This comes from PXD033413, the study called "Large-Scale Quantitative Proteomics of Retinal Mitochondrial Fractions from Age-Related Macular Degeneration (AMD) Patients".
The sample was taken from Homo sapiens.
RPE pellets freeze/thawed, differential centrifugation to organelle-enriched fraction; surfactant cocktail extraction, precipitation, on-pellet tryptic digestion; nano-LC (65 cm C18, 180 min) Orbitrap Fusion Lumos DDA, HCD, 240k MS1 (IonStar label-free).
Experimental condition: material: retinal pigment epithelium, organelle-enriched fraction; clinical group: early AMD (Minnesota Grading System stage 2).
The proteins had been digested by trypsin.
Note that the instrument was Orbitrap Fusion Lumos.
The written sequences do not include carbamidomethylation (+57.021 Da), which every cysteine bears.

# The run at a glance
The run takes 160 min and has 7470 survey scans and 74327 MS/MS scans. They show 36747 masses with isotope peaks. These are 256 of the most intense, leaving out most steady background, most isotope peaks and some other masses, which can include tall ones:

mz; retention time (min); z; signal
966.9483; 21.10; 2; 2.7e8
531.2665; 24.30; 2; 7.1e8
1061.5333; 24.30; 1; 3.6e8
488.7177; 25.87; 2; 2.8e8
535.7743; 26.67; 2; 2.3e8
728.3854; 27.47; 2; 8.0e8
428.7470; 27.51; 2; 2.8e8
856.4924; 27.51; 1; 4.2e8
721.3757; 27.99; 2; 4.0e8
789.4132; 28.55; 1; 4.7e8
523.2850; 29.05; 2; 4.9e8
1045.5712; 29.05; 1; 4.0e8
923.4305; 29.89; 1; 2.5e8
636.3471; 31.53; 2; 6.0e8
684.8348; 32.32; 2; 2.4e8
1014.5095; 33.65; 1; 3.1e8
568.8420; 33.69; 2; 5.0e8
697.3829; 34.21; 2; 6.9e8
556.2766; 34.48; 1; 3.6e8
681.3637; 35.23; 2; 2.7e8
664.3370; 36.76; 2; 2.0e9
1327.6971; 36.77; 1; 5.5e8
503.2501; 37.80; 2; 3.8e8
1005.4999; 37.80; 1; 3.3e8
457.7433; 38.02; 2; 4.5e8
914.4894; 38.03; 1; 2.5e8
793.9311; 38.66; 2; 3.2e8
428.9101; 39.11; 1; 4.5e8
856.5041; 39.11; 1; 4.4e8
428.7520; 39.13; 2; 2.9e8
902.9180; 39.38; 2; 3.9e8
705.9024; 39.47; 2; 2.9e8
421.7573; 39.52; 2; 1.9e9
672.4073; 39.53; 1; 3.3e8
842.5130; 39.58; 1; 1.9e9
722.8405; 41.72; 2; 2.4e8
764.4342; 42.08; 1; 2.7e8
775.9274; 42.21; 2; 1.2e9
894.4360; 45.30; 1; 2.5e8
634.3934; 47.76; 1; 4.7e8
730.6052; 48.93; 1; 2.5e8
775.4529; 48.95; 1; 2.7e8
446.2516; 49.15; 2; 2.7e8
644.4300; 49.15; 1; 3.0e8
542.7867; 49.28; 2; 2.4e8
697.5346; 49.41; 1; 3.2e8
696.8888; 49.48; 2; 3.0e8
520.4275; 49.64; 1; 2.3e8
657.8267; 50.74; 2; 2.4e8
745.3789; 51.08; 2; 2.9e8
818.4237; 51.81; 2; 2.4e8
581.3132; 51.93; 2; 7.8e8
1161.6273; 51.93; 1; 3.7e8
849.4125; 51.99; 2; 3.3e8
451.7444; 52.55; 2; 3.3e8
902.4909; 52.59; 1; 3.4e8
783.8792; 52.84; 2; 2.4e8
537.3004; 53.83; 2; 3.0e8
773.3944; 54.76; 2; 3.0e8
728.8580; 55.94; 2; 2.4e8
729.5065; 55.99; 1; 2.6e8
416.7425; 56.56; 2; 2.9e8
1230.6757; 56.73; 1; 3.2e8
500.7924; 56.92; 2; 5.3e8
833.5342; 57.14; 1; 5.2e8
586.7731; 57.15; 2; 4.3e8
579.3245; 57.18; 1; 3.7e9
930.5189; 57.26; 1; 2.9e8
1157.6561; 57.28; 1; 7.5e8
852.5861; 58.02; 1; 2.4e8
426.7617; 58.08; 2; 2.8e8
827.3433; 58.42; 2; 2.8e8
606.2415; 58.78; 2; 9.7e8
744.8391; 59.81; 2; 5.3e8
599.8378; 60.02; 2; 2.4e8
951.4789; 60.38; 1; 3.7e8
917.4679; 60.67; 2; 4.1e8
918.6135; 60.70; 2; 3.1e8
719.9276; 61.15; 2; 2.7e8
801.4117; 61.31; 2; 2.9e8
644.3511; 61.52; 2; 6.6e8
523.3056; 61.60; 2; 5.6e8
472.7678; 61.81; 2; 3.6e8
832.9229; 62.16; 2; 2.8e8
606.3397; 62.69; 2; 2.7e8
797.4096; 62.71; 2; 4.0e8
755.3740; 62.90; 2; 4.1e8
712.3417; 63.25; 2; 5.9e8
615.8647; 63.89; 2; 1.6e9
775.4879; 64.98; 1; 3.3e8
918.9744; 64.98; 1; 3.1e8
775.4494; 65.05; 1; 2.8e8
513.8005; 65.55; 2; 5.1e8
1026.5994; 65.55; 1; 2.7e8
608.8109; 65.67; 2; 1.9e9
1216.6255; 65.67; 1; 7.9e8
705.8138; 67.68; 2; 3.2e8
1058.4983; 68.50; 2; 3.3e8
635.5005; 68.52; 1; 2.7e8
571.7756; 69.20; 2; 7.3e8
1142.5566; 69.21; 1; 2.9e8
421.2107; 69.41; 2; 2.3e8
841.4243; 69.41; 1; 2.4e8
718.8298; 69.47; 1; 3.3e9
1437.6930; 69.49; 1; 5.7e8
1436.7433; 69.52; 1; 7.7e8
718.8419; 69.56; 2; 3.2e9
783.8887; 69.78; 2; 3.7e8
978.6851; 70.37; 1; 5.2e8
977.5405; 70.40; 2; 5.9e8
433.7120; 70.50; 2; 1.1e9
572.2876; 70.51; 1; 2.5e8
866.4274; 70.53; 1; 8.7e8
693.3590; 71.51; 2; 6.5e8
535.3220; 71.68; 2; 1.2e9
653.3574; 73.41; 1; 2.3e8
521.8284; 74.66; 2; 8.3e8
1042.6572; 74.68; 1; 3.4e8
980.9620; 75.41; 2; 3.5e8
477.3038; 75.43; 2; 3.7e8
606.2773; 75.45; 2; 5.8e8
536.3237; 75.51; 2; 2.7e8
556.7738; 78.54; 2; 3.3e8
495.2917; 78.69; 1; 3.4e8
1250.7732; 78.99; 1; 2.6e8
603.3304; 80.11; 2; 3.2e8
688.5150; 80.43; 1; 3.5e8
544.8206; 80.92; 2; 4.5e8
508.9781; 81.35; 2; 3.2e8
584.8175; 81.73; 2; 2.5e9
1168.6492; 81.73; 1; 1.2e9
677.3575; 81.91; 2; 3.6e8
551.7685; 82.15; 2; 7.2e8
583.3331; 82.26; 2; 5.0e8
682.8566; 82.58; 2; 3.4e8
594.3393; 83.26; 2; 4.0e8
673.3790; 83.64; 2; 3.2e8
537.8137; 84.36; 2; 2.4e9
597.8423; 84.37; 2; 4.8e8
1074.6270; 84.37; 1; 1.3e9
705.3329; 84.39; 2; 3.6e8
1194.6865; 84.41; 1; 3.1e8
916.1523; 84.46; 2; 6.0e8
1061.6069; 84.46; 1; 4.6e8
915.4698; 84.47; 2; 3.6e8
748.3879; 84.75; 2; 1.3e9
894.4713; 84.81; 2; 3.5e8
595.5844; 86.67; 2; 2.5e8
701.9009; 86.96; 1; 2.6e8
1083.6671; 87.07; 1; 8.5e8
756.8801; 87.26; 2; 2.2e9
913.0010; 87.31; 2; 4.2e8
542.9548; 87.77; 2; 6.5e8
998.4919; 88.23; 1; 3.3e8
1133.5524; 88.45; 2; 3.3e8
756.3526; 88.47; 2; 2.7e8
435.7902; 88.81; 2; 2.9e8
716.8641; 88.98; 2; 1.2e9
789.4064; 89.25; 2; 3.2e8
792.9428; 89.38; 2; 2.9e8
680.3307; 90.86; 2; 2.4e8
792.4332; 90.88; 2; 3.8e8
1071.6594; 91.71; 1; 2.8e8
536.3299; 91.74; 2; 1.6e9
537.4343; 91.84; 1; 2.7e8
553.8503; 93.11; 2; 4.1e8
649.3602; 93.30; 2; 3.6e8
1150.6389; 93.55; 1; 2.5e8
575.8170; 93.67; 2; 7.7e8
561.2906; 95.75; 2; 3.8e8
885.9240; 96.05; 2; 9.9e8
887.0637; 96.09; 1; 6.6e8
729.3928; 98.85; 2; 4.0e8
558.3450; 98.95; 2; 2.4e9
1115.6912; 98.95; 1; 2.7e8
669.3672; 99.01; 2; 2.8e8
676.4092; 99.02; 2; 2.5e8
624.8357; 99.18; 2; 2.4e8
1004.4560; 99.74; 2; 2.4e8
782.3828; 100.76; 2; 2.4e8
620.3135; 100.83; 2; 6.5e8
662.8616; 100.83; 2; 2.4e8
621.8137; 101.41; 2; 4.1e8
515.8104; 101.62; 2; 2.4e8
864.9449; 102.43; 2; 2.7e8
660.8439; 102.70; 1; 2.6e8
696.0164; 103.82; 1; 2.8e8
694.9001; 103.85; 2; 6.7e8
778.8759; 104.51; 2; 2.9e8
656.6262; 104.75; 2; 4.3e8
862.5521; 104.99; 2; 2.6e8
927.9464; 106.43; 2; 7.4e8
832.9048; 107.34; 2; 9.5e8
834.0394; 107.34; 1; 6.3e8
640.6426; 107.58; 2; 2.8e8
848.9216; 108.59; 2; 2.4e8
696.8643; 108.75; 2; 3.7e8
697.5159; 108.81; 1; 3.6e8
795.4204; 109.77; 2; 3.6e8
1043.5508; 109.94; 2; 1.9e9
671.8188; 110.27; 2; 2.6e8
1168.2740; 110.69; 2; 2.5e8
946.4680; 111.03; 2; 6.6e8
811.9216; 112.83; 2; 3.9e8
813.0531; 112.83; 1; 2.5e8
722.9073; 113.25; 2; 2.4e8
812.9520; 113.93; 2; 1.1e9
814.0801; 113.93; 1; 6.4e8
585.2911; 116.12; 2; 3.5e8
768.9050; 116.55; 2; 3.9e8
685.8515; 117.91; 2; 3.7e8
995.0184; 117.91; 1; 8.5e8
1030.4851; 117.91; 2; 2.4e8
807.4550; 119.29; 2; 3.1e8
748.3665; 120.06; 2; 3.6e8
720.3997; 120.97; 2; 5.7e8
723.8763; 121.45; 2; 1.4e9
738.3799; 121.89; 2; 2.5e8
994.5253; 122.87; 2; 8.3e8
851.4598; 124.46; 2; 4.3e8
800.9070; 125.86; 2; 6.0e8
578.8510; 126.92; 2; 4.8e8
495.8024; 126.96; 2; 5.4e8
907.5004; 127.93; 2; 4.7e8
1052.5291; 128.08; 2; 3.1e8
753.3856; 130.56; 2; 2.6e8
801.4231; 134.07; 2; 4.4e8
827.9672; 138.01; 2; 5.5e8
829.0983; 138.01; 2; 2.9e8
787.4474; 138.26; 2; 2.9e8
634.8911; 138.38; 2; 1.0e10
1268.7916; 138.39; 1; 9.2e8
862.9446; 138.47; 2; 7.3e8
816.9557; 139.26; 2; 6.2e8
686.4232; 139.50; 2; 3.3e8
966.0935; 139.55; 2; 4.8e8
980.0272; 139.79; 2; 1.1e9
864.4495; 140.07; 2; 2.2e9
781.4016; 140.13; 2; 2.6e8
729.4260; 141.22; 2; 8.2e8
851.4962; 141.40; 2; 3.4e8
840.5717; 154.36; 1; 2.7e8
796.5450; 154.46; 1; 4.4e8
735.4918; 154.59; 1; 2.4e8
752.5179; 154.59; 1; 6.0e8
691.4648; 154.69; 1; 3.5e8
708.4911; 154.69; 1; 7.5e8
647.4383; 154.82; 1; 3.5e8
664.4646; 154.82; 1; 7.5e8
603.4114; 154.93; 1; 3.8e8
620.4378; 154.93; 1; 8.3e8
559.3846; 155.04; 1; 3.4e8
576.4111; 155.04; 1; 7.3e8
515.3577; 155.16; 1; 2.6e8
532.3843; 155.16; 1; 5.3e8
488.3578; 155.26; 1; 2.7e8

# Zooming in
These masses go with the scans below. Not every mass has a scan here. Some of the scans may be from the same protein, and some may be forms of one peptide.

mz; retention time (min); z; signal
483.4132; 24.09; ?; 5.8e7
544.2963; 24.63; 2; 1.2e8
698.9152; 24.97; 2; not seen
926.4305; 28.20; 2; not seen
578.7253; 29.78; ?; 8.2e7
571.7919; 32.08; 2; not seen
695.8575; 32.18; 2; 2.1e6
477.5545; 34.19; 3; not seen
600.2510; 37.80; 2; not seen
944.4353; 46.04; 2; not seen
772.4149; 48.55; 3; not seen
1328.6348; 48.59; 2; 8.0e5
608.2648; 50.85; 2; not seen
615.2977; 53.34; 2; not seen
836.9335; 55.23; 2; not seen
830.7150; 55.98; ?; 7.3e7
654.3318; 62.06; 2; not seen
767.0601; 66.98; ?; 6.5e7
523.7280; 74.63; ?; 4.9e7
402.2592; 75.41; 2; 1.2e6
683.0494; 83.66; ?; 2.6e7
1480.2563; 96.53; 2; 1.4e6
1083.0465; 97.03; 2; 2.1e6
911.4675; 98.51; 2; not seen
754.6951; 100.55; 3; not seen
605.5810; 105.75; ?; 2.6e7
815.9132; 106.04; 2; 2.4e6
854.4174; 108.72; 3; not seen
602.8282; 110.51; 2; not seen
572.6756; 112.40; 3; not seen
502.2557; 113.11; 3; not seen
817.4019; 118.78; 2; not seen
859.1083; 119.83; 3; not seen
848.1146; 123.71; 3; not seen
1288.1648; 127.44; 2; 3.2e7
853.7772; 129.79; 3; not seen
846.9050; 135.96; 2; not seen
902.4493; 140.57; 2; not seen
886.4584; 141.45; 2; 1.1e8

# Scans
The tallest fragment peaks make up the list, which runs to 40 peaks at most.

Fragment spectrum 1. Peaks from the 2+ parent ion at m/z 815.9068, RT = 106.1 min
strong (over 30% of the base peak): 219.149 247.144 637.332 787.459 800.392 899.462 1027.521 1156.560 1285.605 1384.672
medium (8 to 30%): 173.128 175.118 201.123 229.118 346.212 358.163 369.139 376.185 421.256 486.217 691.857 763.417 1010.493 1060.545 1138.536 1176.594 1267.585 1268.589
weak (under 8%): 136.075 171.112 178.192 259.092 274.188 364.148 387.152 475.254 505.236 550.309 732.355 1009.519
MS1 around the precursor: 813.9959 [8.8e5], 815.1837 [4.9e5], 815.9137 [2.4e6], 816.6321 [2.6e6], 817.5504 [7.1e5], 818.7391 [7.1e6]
Identified fragments:
175.118 y1
274.188 y2
421.256 y3
637.332 y5
800.392 y6
899.462 y7
1027.521 y8
1156.560 y9
1285.605 y10
1384.672 y11
247.144 b2
346.212 b3
475.254 b4
732.355 b6
1010.493 y8-NH3
1267.585 y10-H2O
1268.589 y10-NH3
219.149 a2
201.123 int VE-CO
229.118 int VE
259.092 int EE
358.163 int VEE
364.148 int SEF
369.139 int EEQ-H2O
376.185 int FVE
387.152 int EEQ
486.217 int VEEQ
136.075 imm. Y
Assignment: VFVEEQVYSEFVR [almost certain, 99%]
Source protein: Retinaldehyde dehydrogenase 3 (ALDH1A3, P47895)

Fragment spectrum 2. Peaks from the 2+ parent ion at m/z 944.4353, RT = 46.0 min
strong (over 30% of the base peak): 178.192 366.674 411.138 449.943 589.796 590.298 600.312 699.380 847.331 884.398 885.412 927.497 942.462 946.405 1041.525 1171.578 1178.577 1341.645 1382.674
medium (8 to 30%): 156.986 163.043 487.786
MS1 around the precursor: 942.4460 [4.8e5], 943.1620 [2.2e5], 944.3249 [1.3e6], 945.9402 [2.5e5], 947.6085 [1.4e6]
Identified fragments:
600.312 y5
699.380 y6
942.462 y9
1041.525 y10
1178.577 y11
589.796 y11++
1341.645 y12
847.331 b7
946.405 b8
885.412 y16-NH3++
590.298 y11++ M+1
Assignment: TCDGLYHVGADVPQAER [highly likely, 90%]
Source protein: Serine protease 33 (PRSS33, Q8NF86)

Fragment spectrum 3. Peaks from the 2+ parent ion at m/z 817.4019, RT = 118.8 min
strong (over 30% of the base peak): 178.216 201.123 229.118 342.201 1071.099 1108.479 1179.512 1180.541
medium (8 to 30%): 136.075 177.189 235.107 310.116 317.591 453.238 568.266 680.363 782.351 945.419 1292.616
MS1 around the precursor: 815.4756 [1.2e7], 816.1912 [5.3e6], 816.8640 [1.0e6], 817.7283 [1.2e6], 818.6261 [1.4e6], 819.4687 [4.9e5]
Identified fragments:
453.238 y3
568.266 y4
782.351 y6
945.419 y7
1108.479 y8
1179.512 y9
1292.616 y10
229.118 b2
342.201 b3
201.123 a2
235.107 int AY
136.075 imm. Y
Assignment: DLLIAYYDVDYE[Methyl]K [more likely than not, 80%] or DLLIAYYDVD[Methyl]YEK [less likely, 5%] or other [less likely, 15%]
Source protein: Protein disulfide-isomerase A3 (PDIA3, P30101)

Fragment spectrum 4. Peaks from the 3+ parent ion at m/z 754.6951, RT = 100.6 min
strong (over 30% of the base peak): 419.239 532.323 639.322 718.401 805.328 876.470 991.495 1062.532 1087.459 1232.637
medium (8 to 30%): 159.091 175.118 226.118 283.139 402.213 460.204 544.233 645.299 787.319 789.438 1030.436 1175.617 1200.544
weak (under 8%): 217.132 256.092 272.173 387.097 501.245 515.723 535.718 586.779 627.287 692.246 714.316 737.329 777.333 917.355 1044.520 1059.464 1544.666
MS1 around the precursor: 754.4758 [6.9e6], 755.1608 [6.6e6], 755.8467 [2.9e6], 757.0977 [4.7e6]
Identified fragments:
175.118 y1
419.239 y3
532.323 y4
718.401 y5
789.438 y6
876.470 y7
991.495 y8
1062.532 y9
1175.617 y10
1232.637 y11
501.245 b4
645.299 b6
805.328 b7
1030.436 b9
515.723 b9++
1087.459 b10
544.233 b10++
1200.544 b11
737.329 b14++
1544.666 b15
402.213 y3-NH3
1044.520 y9-H2O
627.287 b6-H2O
787.319 b7-H2O
535.718 b10-NH3++
777.333 a7
1059.464 a10
226.118 int PQ
283.139 int PQG
159.091 imm. W
Assignment: ISYHGSCPQGLADSAWIPFR [almost certain, 99%]
Source protein: C-type mannose receptor 2 (MRC2, Q9UBG0)

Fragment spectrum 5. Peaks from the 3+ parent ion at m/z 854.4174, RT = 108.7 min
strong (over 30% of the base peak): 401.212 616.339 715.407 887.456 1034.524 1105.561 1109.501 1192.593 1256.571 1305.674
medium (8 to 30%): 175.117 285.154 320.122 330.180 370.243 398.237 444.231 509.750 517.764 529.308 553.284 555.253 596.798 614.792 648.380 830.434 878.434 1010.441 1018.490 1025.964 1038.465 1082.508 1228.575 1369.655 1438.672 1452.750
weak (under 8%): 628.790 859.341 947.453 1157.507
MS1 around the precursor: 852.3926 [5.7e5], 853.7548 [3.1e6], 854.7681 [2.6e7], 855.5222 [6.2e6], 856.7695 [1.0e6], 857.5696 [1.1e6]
Identified fragments:
175.117 y1
401.212 y3
529.308 y4
616.339 y5
715.407 y6
830.434 y7
887.456 y8
444.231 y8++
1034.524 y9
517.764 y9++
1105.561 y10
553.284 y10++
1192.593 y11
596.798 y11++
1305.674 y12
1452.750 y13
1025.964 y18++
1082.508 y19++
285.154 b3
398.237 b4
648.380 b6
878.434 b8
1038.465 b9
1109.501 b10
555.253 b10++
1256.571 b11
628.790 b11++
1369.655 b12
1438.672 b13-H2O
370.243 a4
1228.575 a11
320.122 int FGD
Assignment: VANILHDDCAFLSAFGDVSKPER [almost certain, 99%]
Source protein: Endoplasmic reticulum resident protein 44 (ERP44, Q9BS26)

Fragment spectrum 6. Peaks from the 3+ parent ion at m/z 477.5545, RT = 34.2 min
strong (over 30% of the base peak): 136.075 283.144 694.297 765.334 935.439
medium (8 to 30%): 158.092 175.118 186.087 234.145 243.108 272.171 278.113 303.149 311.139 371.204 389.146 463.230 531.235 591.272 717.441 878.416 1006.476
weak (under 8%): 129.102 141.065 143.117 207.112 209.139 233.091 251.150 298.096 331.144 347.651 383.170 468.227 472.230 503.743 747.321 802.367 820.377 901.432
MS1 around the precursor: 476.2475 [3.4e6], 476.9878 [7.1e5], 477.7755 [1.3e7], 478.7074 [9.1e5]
Identified fragments:
234.145 y2
371.204 y3
531.235 y4
694.297 y5
347.651 y5++
765.334 y6
383.170 y6++
878.416 y7
935.439 y8
468.227 y8++
1006.476 y9
503.743 y9++
311.139 b2
129.102 y1-H2O
747.321 y6-H2O
283.144 a2
158.092 int NA-CO
186.087 int NA
243.108 int NAG
278.113 int YN
298.096 int CH
136.075 imm. Y
Assignment: FYNAGLAYCHSK [almost certain, 99%]
Source protein: Retinol dehydrogenase 11 (RDH11, Q8TC12)

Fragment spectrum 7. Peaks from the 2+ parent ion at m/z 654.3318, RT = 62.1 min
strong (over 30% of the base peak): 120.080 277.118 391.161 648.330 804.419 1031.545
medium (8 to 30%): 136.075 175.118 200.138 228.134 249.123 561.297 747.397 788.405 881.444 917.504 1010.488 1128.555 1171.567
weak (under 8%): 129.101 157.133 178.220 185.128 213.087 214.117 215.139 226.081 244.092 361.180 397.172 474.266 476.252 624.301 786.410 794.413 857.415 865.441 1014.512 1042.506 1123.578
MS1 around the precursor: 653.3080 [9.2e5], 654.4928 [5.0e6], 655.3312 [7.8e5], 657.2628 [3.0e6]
Identified fragments:
175.118 y1
361.180 y3
474.266 y4
561.297 y5
648.330 y6
747.397 y7
804.419 y8
917.504 y9
1031.545 y10
277.118 b2
391.161 b3
786.410 y8-H2O
1014.512 y10-NH3
249.123 a2
200.138 int NL-CO
226.081 int EN-H2O
228.134 int NL
244.092 int EN
120.080 imm. F
Assignment: FENLGVSSLGER [almost certain, 99%]
Source protein: Deoxynucleoside triphosphate triphosphohydrolase SAMHD1 (SAMHD1, Q9Y3Z3)
Probably co-isolated: ALIESYQNLTR [z=2] - b2 185.128, y6 794.413, y7 881.444, y8 1010.488, y9 1123.578

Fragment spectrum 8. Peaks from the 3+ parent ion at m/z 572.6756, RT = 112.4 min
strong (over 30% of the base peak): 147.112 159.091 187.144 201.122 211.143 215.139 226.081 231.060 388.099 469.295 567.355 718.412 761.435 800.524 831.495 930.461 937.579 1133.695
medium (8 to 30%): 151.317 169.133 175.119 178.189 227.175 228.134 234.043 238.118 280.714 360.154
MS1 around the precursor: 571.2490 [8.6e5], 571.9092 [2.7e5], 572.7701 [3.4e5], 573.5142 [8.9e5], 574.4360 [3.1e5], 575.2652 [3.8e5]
Identified fragments:
147.112 y1
187.144 y3++
800.524 y7
937.579 y8
469.295 y8++
1133.695 y10
567.355 y10++
226.081 b2-NH3
761.435 b8-H2O
201.122 int SL
211.143 int IP
227.175 int LI
228.134 int LN
Assignment: QNGGLIPVHSLNLLLK [highly likely, 90%]
Source protein: Intermembrane lipid transfer protein VPS13A (VPS13A, Q96RL7)

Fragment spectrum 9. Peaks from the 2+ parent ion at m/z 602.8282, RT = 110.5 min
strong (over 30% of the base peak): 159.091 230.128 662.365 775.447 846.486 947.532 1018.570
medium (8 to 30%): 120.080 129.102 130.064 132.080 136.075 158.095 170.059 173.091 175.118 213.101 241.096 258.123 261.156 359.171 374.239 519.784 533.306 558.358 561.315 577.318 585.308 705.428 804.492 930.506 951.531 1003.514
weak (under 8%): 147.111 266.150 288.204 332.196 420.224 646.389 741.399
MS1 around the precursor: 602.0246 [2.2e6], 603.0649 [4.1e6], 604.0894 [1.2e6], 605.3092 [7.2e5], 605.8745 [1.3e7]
Identified fragments:
175.118 y1
288.204 y2
561.315 y4
662.365 y5
775.447 y6
846.486 y7
947.532 y8
1018.570 y9
258.123 b2
359.171 b3
930.506 y8-NH3
230.128 a2
173.091 int AT
159.091 imm. W
Assignment: WATALTCLLR [almost certain, 99%]
Source protein: Sphingosine kinase 2 (SPHK2, Q9NRA0)

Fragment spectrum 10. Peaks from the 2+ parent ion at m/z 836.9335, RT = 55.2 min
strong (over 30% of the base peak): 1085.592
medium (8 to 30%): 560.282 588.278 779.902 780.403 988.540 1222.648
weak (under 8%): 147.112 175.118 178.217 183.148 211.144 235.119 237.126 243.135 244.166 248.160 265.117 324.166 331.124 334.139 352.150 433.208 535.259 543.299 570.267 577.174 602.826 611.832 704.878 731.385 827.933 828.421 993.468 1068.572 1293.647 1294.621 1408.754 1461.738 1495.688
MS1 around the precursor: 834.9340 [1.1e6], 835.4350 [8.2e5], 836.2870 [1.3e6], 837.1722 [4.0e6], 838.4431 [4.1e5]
Identified fragments:
175.118 y1
988.540 y9
1085.592 y10
543.299 y10++
1222.648 y11
611.832 y11++
1408.754 y13
704.878 y13++
265.117 b2
352.150 b3
588.278 b5
1068.572 y10-NH3
602.826 y11-H2O++
334.139 b3-H2O
433.208 b4-H2O
570.267 b5-H2O
237.126 a2
560.282 a5
827.933 precursor-H2O++
828.421 precursor-NH3++
235.119 int HP
243.135 int EL
324.166 int SVH
Assignment: TYSVHPGTVQSELVR [highly likely, 90%]
Source protein: Retinol dehydrogenase 11 (RDH11, Q8TC12)

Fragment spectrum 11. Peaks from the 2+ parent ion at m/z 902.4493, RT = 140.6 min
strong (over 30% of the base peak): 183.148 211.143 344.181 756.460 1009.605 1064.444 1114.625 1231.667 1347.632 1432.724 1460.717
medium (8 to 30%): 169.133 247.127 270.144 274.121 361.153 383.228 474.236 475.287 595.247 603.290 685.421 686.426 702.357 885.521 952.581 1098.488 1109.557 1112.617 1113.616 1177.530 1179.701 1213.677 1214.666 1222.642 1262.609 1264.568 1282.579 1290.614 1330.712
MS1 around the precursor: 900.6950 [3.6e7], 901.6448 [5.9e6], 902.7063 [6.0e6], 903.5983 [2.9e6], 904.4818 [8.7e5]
Identified fragments:
247.127 y2
344.181 y3
603.290 b4
702.357 b5
1064.444 b8
1177.530 b9
1290.614 b10
1347.632 b11
1460.717 b12
1262.609 a10
1432.724 a12
Assignment: RLW[Dioxidation]DVSCDLLGLPID [highly likely, 85%] or other [less likely, 15%]
Source protein: Retinol dehydrogenase 11 (RDH11, Q8TC12)

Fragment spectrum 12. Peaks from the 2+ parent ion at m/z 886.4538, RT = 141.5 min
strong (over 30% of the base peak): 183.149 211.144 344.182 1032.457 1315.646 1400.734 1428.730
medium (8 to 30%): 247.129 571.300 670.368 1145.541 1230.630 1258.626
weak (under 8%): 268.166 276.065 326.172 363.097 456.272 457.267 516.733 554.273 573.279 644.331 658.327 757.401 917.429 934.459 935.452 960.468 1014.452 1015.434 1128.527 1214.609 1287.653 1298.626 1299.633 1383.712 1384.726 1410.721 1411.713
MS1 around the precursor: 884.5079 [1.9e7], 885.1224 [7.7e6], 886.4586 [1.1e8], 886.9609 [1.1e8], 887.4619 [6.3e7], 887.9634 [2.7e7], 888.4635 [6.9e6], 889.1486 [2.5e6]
Relative to scan 11, this peptide measures about 31.99 Da lighter. Shared peaks include that scan's y2 and y3. Moved by the same mass: scan 11's b4 to 571.300, b5 to 670.368, b8 to 1032.457, b9 to 1145.541, b10 to 1258.626.
Identified fragments:
247.129 y2
344.182 y3
457.267 y4
456.272 b3
571.300 b4
670.368 b5
757.401 b6
917.429 b7
1032.457 b8
516.733 b8++
1145.541 b9
573.279 b9++
1258.626 b10
1315.646 b11
658.327 b11++
1428.730 b12
326.172 y3-H2O
554.273 b4-NH3
1014.452 b8-H2O
1015.434 b8-NH3
1298.626 b11-NH3
1410.721 b12-H2O
1411.713 b12-NH3
1230.630 a10
1287.653 a11
1400.734 a12
183.149 int LP-CO
211.144 int LP
268.166 int GLP
276.065 int CD
363.097 int SCD
1299.633 b11-NH3 M+1
Assignment: RLWDVSCDLLGLPID [almost certain, 99%]
Source protein: Retinol dehydrogenase 11 (RDH11, Q8TC12)

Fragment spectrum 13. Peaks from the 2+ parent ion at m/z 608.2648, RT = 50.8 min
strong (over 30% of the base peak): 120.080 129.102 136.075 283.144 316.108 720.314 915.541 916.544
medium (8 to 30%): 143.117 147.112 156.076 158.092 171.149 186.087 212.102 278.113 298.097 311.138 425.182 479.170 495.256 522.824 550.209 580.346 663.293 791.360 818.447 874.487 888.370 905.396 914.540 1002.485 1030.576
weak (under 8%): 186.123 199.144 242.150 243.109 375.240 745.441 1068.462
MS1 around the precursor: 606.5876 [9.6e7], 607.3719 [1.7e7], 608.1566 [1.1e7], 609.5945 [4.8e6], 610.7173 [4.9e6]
Compared with scan 6, the neutral mass is about 215.13 Da lighter. Recurring here: scan 6's b2. Moved by the same mass: scan 6's y3 to 156.076 (y1 here), y4 to 316.108 (y2 here), y5 to 479.170 (y3 here), y6 to 550.209 (y4 here), y7 to 663.293 (y5 here).
Identified fragments:
156.076 y1
316.108 y2
479.170 y3
550.209 y4
663.293 y5
720.314 y6
791.360 y7
905.396 y8
1068.462 y9
311.138 b2
425.182 b3
298.097 y2-H2O
888.370 y8-NH3
283.144 a2
158.092 int NA-CO
186.087 int NA
242.150 int AGL
243.109 int NAG
278.113 int YN
120.080 imm. F
136.075 imm. Y
Assignment: FYNAGLAYCH [almost certain, 99%]
Source protein: Retinol dehydrogenase 11 (RDH11, Q8TC12)

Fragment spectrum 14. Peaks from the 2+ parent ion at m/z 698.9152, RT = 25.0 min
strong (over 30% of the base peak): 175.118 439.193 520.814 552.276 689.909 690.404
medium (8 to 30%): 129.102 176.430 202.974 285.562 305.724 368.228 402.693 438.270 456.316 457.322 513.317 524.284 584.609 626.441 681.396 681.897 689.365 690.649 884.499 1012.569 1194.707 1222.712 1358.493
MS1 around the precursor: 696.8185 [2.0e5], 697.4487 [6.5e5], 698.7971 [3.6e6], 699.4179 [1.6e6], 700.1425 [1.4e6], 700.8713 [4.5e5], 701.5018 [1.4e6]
Identified fragments:
175.118 y1
626.441 y5
520.814 y8++
513.317 b4
884.499 b7
1012.569 b8
1222.712 b10
368.228 y3-NH3
689.909 precursor-H2O++
690.404 precursor-NH3++
Assignment: KLDREEIKPIR [almost certain, 99%]
Source protein: Carnitine O-palmitoyltransferase 1, liver isoform (CPT1A, P50416)

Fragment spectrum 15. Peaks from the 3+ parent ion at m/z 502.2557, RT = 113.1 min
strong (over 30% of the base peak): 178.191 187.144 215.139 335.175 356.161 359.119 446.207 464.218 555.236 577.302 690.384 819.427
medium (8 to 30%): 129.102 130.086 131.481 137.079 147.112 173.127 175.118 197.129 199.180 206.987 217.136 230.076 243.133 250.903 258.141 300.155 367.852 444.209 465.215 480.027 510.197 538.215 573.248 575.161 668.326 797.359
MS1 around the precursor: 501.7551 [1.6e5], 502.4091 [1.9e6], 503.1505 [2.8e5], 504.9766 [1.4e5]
Identified fragments:
147.112 y1
335.175 y3
464.218 y4
577.302 y5
690.384 y6
819.427 y7
215.139 b2
444.209 b4
573.248 b5
129.102 y1-H2O
130.086 y1-NH3
446.207 y4-H2O
197.129 b2-H2O
555.236 b5-H2O
668.326 b6-H2O
797.359 b7-H2O
187.144 a2
230.076 int ND
243.133 int EL
300.155 int IEG
359.119 int NDE
Assignment: TLNDELEIIEGMK [almost certain, 99%]
Source protein: 60 kDa heat shock protein, mitochondrial (HSPD1, P10809)

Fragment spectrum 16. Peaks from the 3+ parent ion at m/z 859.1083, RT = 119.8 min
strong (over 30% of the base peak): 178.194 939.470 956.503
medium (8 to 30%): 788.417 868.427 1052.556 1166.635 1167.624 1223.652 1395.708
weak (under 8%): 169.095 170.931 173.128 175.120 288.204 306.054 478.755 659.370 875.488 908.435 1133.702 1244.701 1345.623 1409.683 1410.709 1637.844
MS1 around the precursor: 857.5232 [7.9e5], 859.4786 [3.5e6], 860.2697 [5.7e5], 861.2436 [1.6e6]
Identified fragments:
175.120 y1
288.204 y2
659.370 y5
788.417 y6
956.503 y8
478.755 y8++
1166.635 y10
1223.652 y11
1395.708 y13
868.427 b9
939.470 b10
1052.556 b11
1409.683 b15
169.095 int PA
Assignment: AATHGLM[Oxidation]LGALQGDGPLPAELEELR [highly likely, 90%]
Source protein: RUS family member 1 (RUSF1, Q96GQ5)

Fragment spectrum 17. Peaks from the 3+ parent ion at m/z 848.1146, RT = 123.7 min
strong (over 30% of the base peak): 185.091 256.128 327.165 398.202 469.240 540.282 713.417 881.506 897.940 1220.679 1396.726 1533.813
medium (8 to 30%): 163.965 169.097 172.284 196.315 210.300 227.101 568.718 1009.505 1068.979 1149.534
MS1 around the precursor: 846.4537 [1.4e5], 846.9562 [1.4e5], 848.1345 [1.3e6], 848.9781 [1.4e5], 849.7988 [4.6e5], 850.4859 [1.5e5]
Identified fragments:
1533.813 y14
185.091 b2
256.128 b3
327.165 b4
398.202 b5
1009.505 b11
Assignment: SPAAAPSRSSPAQTRPAGRPQQPAR [about even, 60%] or other [about even, 40%]
Source protein: Isoform 4 of Uncharacterized protein C6orf136 (C6orf136, Q5SQH8-4), if the peptide is right

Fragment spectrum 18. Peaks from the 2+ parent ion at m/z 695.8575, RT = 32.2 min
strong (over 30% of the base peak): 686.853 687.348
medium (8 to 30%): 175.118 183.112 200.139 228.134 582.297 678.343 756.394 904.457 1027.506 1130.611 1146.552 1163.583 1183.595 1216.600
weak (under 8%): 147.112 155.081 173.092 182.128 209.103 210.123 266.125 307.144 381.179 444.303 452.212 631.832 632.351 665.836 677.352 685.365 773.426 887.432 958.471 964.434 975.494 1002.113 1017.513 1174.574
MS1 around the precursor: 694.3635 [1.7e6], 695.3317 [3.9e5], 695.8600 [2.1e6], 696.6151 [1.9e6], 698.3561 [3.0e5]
Identified fragments:
175.118 y1
444.303 y3
773.426 y6
904.457 y7
975.494 y8
1163.583 y10
582.297 y10++
631.832 y11++
228.134 b2
1216.600 b11
685.365 y5-NH3
756.394 y6-NH3
887.432 y7-NH3
958.471 y8-NH3
1146.552 y10-NH3
210.123 b2-H2O
200.139 a2
686.853 precursor-H2O++
687.348 precursor-NH3++
155.081 int TA-H2O
173.092 int TA
Assignment: QVSTAMAEEIRR [almost certain, 99%]
Source protein: Mitofusin-2 (MFN2, O95140)

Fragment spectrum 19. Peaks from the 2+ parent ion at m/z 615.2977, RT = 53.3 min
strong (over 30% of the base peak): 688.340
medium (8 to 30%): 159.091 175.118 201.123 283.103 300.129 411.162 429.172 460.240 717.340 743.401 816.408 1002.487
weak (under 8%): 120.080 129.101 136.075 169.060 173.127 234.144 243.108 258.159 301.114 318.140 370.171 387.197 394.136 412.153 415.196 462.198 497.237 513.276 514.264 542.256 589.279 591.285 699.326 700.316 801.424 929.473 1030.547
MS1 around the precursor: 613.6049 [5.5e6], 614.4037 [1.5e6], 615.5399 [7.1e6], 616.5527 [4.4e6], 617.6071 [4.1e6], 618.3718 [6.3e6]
Identified fragments:
175.118 y1
387.197 y3
591.285 y5
688.340 y6
801.424 y7
301.114 b3
429.172 b4
542.256 b5
370.171 y3-NH3
169.060 b2-H2O
283.103 b3-H2O
411.162 b4-H2O
243.108 int NQ
300.129 int GNQ
120.080 imm. F
Assignment: EGNQIPGFPDR [almost certain, 99%]
Source protein: Rab-like protein 3 (RABL3, Q5HYI8)
Probably co-isolated: DIWVQEPESK [z=2] - y2 234.144, b3 415.196, y4 460.240, b4 514.264, y5 589.279, y6 717.340, y7 816.408, y8 1002.487

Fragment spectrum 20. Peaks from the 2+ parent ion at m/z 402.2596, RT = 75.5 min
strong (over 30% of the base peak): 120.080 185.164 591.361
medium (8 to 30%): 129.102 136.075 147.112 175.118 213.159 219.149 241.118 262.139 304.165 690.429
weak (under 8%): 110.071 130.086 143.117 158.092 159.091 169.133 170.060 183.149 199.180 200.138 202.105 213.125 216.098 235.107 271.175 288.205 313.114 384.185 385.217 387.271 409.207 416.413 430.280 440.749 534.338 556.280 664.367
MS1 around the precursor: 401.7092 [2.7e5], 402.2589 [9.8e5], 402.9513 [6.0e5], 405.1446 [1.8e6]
Identified fragments:
175.118 y1
288.205 y2
387.271 y3
534.338 y4
591.361 y5
690.429 y6
213.159 b2
158.092 y1-NH3
271.175 y2-NH3
185.164 a2
304.165 int VGF
120.080 imm. F
Assignment: LVGFVIR [more likely than not, 70%] or LVGFVLR [less likely, 30%]
Source protein: DCC-interacting protein 13-beta (APPL2, Q8NEU8) (or a close relative)

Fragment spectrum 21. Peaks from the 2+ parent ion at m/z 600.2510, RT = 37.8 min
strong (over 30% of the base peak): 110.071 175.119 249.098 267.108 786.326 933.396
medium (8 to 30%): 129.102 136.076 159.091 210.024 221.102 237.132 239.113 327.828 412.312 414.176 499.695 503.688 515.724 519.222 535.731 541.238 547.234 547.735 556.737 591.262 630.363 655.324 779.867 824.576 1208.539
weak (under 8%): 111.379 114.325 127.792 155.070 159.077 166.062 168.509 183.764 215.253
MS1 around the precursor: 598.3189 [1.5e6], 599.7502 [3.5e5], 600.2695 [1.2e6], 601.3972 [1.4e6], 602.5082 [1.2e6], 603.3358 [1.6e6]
Identified fragments:
175.119 y1
786.326 y6
933.396 y7
535.731 y8++
267.108 b2
414.176 b3
249.098 b2-H2O
239.113 a2
110.071 imm. H
136.076 imm. Y
Assignment: EHFGMYMER [almost certain, 99%]
Source protein: Sorting nexin-25 (SNX25, Q9H3E2)

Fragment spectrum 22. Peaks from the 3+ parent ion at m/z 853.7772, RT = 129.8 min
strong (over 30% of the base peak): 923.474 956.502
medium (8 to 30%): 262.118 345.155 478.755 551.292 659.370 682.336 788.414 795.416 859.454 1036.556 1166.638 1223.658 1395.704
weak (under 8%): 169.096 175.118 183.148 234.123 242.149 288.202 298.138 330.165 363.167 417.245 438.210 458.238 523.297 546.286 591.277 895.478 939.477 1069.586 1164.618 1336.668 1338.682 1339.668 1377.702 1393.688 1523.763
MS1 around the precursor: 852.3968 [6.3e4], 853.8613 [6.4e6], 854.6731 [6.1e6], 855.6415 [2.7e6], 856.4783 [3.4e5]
Compared with scan 16, this peptide measures about 15.99 Da lighter. The peaks in common include scan 16's y2, y5, y6, y8, y8++, y10, y11 and y13. Shifted by that mass: that scan's b10 to 923.474, b11 to 1036.556, b15 to 1393.688.
Identified fragments:
175.118 y1
288.202 y2
417.245 y3
546.286 y4
659.370 y5
788.414 y6
859.454 y7
956.502 y8
478.755 y8++
1069.586 y9
1166.638 y10
1223.658 y11
1338.682 y12
1395.704 y13
1523.763 y14
438.210 b5
551.292 b6
682.336 b7
795.416 b8
923.474 b10
1036.556 b11
1164.618 b12
1336.668 b14
1393.688 b15
939.477 y8-NH3
1377.702 y13-H2O
523.297 a6
895.478 a10
169.096 int PA
242.149 int LQ
298.138 int PAE
Assignment: AATHGLMLGALQGDGPLPAELEELR [almost certain, 99%]
Source protein: RUS family member 1 (RUSF1, Q96GQ5)

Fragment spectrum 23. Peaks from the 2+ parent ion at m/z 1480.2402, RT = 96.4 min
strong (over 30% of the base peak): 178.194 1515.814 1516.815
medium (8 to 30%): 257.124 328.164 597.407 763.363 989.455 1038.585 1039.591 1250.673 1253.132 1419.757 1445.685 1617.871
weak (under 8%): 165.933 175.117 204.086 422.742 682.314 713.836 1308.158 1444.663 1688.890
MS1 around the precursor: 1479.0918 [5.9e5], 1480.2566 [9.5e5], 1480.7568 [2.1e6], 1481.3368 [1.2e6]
Identified fragments:
175.117 y1
597.407 y5
1038.585 y9
1250.673 y11
1515.814 y14
257.124 b3
328.164 b4
682.314 b7
1444.663 b15
1308.158 y25-NH3++
1039.591 y9 M+1
1516.815 y14 M+1
Assignment: GQAAQPEPSTGFTATPPAPDSPQEPLVLR [highly likely, 90%]
Source protein: Transmembrane and ubiquitin-like domain-containing protein 1 (TMUB1, Q9BVT8)

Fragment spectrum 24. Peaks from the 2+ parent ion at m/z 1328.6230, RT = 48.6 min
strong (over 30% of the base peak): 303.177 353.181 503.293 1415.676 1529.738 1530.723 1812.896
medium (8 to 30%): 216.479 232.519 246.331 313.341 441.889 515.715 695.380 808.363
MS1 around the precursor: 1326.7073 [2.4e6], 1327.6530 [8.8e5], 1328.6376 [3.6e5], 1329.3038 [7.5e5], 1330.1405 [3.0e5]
Identified fragments:
303.177 y2
503.293 y4
1415.676 y12
1529.738 y13
1812.896 y16
353.181 b3-H2O
Assignment: ELQAEGSEPSVNQDQLDNQATVQR [about even, 60%] or other [about even, 40%]
Source protein: Guanine nucleotide exchange factor DBS (MCF2L, O15068), if the peptide is right

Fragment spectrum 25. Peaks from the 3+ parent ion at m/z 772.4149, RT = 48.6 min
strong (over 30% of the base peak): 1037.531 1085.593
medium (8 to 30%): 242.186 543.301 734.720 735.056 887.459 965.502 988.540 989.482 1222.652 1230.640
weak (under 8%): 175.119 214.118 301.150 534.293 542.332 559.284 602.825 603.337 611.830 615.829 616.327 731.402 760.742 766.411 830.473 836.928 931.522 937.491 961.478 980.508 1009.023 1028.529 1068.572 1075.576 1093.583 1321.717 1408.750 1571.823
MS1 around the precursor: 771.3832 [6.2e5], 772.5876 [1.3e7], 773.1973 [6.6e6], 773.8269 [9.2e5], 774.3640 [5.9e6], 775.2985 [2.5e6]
Compared with scan 10, this peptide measures about 642.37 Da heavier. The peaks in common include scan 10's y1, y9, y10, y10++, y11, y11++ and y13. Shifted by that mass: that scan's b5 to 1230.640 (b12 here).
Identified fragments:
175.119 y1
603.337 y5
731.402 y6
830.473 y7
931.522 y8
988.540 y9
1085.593 y10
543.301 y10++
1222.652 y11
611.830 y11++
1321.717 y12
1408.750 y13
1571.823 y14
836.928 y15++
887.459 y16++
965.502 y18++
1009.023 y19++
1037.531 y20++
734.720 y21+++
242.186 b2
542.332 b6
1093.583 b11
1230.640 b12
615.829 b12++
1068.572 y10-NH3
534.293 y10-H2O++
602.825 y11-H2O++
1028.529 y20-H2O++
1075.576 b11-H2O
766.411 precursor-H2O+++
301.150 int GSGV
616.327 b12++ M+1
735.056 y21+++ M+1
Assignment: LKGSGVTTYSVHPGTVQSELVR [almost certain, 99%]
Source protein: Retinol dehydrogenase 11 (RDH11, Q8TC12)

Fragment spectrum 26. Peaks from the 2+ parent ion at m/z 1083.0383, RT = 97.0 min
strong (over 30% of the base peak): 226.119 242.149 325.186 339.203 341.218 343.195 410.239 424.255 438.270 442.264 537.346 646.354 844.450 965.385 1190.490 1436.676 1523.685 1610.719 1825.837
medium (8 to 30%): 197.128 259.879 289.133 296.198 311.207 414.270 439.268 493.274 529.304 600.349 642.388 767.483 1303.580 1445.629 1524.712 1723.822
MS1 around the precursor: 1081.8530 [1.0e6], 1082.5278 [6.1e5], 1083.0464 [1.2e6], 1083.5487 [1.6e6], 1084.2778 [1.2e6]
Identified fragments:
646.354 y6
844.450 y8
1436.676 y13
1523.685 y14
1610.719 y15
1723.822 y16
242.149 b3
341.218 b4
442.264 b5
642.388 b7
424.255 b5-H2O
537.346 b6-H2O
414.270 a5
226.119 int PQ
289.133 int CK
339.203 int PQL
410.239 int PQLA
Assignment: GAIVTISSGSCCKPTPQLAAF [highly likely, 90%]
Source protein: Inactive hydroxysteroid dehydrogenase-like protein 1 (HSDL1, Q3SXM5)

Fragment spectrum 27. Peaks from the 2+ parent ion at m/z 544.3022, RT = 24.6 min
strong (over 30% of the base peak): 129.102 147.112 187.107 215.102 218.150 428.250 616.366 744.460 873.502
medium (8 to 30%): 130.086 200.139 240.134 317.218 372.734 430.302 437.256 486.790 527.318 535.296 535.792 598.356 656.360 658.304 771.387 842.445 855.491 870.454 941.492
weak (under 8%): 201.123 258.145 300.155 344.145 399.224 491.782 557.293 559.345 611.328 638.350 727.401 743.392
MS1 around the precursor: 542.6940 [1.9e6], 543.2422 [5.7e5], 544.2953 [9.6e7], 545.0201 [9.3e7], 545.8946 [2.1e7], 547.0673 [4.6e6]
Identified fragments:
147.112 y1
218.150 y2
317.218 y3
430.302 y4
559.345 y5
616.366 y6
744.460 y7
372.734 y7++
873.502 y8
437.256 y8++
486.790 y9++
215.102 b2
344.145 b3
658.304 b6
771.387 b7
870.454 b8
941.492 b9
129.102 y1-H2O
130.086 y1-NH3
200.139 y2-H2O
201.123 y2-NH3
598.356 y6-H2O
855.491 y8-H2O
428.250 y8-H2O++
187.107 a2
743.392 a7
535.296 precursor-H2O++
535.792 precursor-NH3++
240.134 int EK-H2O
258.145 int EK
300.155 int GEL
399.224 int GELV
Assignment: DVEKGELVAK [almost certain, 99%]
Source protein: Retinol dehydrogenase 11 (RDH11, Q8TC12)

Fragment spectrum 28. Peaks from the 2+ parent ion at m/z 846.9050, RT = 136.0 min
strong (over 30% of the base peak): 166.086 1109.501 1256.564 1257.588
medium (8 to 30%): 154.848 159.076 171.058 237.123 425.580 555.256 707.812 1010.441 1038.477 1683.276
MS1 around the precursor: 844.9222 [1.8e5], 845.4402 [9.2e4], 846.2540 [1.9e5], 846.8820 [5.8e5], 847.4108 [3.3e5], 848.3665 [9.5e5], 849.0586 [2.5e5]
Relative to scan 5, the neutral mass is about 868.43 Da lighter. The peaks in common include scan 5's b9, b10, b10++ and b11. Shifted by that mass: that scan's y9 to 166.086 (y1 here), y10 to 237.123 (y2 here).
Identified fragments:
166.086 y1
237.123 y2
1038.477 b9
1109.501 b10
555.256 b10++
1256.564 b11
159.076 int SA
Assignment: VANILHDDCAFLSAF [highly likely, 90%]
Source protein: Endoplasmic reticulum resident protein 44 (ERP44, Q9BS26)

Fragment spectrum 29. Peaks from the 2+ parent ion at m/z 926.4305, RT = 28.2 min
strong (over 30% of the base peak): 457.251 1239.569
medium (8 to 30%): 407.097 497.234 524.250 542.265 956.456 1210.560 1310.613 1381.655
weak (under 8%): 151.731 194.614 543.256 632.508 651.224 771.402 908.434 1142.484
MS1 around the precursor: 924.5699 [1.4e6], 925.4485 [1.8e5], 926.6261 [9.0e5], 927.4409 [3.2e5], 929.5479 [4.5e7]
Identified fragments:
457.251 y4
956.456 y11
543.256 y12++
1239.569 y14
1310.613 y15
1381.655 y16
542.265 b7
524.250 b7-H2O
Assignment: AGVGDAAAPGEGGGGGVDGPQR [highly likely, 90%]
Source protein: Transmembrane anterior posterior transformation protein 1 homolog (TAPT1, Q6NXT6)

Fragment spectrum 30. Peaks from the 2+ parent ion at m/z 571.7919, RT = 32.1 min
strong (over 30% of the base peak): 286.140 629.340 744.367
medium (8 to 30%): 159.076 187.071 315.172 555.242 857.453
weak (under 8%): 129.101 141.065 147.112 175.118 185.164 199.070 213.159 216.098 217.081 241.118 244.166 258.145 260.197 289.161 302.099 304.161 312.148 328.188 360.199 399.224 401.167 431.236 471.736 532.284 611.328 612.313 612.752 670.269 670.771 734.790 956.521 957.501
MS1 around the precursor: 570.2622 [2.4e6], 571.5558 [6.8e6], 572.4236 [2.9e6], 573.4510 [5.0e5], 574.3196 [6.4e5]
Identified fragments:
175.118 y1
289.161 y2
360.199 y3
431.236 y4
532.284 y5
629.340 y6
315.172 y6++
744.367 y7
857.453 y8
956.521 y9
187.071 b2
286.140 b3
399.224 b4
611.328 y6-H2O
612.313 y6-NH3
159.076 a2
258.145 a3
185.164 int VL-CO
213.159 int VL
328.188 int VLD
Assignment: GEVLDPTAANR [almost certain, 99%]
Source protein: RUS family member 1 (RUSF1, Q96GQ5)

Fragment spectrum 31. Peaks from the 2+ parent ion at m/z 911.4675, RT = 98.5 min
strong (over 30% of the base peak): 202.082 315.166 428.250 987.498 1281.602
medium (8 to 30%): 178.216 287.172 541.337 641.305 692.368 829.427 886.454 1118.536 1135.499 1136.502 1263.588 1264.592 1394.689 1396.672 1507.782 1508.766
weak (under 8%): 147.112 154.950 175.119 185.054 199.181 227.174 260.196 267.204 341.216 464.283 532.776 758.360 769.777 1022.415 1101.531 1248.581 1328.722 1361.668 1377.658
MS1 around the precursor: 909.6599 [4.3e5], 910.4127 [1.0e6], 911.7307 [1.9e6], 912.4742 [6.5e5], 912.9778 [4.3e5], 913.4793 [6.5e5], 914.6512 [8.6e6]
Identified fragments:
147.112 y1
260.196 y2
464.283 y4
692.368 y7
829.427 y8
886.454 y9
987.498 y10
1118.536 y11
1281.602 y12
641.305 y12++
1394.689 y13
1507.782 y14
202.082 b2
315.166 b3
428.250 b4
541.337 b5
1263.588 y12-H2O
1377.658 y13-NH3
185.054 b2-NH3
287.172 a3
199.181 int IL-CO
227.174 int IL
341.216 int NIL
Assignment: SNILIYMTGHGGNGFLK [almost certain, 99%]
Source protein: GPI-anchor transamidase (PIGK, Q92643)

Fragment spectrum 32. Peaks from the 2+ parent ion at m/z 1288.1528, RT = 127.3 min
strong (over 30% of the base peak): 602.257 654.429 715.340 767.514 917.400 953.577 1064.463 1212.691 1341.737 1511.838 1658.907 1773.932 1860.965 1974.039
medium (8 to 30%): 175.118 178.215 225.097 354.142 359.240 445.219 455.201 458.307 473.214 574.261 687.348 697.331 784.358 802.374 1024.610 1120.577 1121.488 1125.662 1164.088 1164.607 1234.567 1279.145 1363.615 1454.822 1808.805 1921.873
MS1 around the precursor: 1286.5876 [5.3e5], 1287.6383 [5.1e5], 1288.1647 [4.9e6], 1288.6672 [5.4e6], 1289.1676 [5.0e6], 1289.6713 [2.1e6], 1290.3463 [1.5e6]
Identified fragments:
175.118 y1
359.240 y3
458.307 y4
654.429 y6
767.514 y7
953.577 y9
1024.610 y10
1125.662 y11
1212.691 y12
1341.737 y13
1454.822 y14
1511.838 y15
1658.907 y16
1773.932 y17
1860.965 y18
1974.039 y19
1120.577 y21++
1164.088 y22++
473.214 b4
602.257 b5
715.340 b6
802.374 b7
917.400 b8
1064.463 b9
1121.488 b10
1234.567 b11
1363.615 b12
1808.805 b17
1921.873 b18
455.201 b4-H2O
697.331 b6-H2O
784.358 b7-H2O
445.219 a4
574.261 a5
687.348 a6
1279.145 precursor-H2O++
225.097 int SH
354.142 int SHE
Assignment: TFSHELSDFGLESTAGEIPVVAIR [almost certain, 99%]
Source protein: Protein disulfide-isomerase A3 (PDIA3, P30101)

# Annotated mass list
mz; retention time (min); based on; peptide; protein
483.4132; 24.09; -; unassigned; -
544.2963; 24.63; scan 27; DVEKGELVAK; RDH11
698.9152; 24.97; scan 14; KLDREEIKPIR; CPT1A
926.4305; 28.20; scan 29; AGVGDAAAPGEGGGGGVDGPQR; TAPT1
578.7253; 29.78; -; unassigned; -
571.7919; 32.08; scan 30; GEVLDPTAANR; RUSF1
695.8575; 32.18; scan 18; QVSTAMAEEIRR; MFN2
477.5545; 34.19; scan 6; FYNAGLAYCHSK; RDH11
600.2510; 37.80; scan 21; EHFGMYMER; SNX25
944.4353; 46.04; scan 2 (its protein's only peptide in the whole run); TCDGLYHVGADVPQAER; PRSS33 (rests on one peptide)
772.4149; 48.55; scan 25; LKGSGVTTYSVHPGTVQSELVR; RDH11
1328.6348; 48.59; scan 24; ELQAEGSEPSVNQDQLDNQATVQR (uncertain); MCF2L, if the peptide is right
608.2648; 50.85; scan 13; FYNAGLAYCH; RDH11
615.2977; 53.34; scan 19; EGNQIPGFPDR; RABL3
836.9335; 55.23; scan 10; TYSVHPGTVQSELVR; RDH11
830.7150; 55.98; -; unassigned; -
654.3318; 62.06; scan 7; FENLGVSSLGER; SAMHD1
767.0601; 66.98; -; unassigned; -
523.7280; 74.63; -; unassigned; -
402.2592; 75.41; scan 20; LVGFVIR (I or L uncertain); APPL2 (or a close relative)
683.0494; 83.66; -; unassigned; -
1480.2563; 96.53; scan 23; GQAAQPEPSTGFTATPPAPDSPQEPLVLR; TMUB1
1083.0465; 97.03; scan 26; GAIVTISSGSCCKPTPQLAAF; HSDL1
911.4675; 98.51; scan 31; SNILIYMTGHGGNGFLK; PIGK
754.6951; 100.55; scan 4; ISYHGSCPQGLADSAWIPFR; MRC2
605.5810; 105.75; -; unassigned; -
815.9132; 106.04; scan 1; VFVEEQVYSEFVR; ALDH1A3
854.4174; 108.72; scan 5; VANILHDDCAFLSAFGDVSKPER; ERP44
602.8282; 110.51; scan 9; WATALTCLLR; SPHK2
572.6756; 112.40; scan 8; QNGGLIPVHSLNLLLK; VPS13A
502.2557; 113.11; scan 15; TLNDELEIIEGMK; HSPD1
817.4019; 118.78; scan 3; DLLIAYYDVDYE[Methyl]K (site uncertain); PDIA3
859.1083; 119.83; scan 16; AATHGLM[Oxidation]LGALQGDGPLPAELEELR; RUSF1
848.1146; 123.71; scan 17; SPAAAPSRSSPAQTRPAGRPQQPAR (uncertain); C6orf136, if the peptide is right
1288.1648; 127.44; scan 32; TFSHELSDFGLESTAGEIPVVAIR; PDIA3
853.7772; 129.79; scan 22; AATHGLMLGALQGDGPLPAELEELR; RUSF1
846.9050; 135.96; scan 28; VANILHDDCAFLSAF; ERP44
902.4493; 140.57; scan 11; RLW[Dioxidation]DVSCDLLGLPID; RDH11
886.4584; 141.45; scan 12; RLWDVSCDLLGLPID; RDH11

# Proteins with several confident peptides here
- Scans 3 and 32: 2 peptides of Protein disulfide-isomerase A3 (PDIA3, P30101). These scans cover residues 259-271 and 306-329 of its 505 residues.
- Scans 5 and 28: 2 peptides of Endoplasmic reticulum resident protein 44 (ERP44, Q9BS26). These scans cover residues 181-203 of its 406 residues.
- Scans 6, 10, 11, 12, 13, 25 and 27: 6 peptides of Retinol dehydrogenase 11 (RDH11, Q8TC12). These scans cover residues 74-83, 195-206, 220-241 and 304-318 of its 318 residues.
- Scans 16, 22 and 30: 2 peptides of RUS family member 1 (RUSF1, Q96GQ5). These scans cover residues 303-313 and 381-405 of its 468 residues.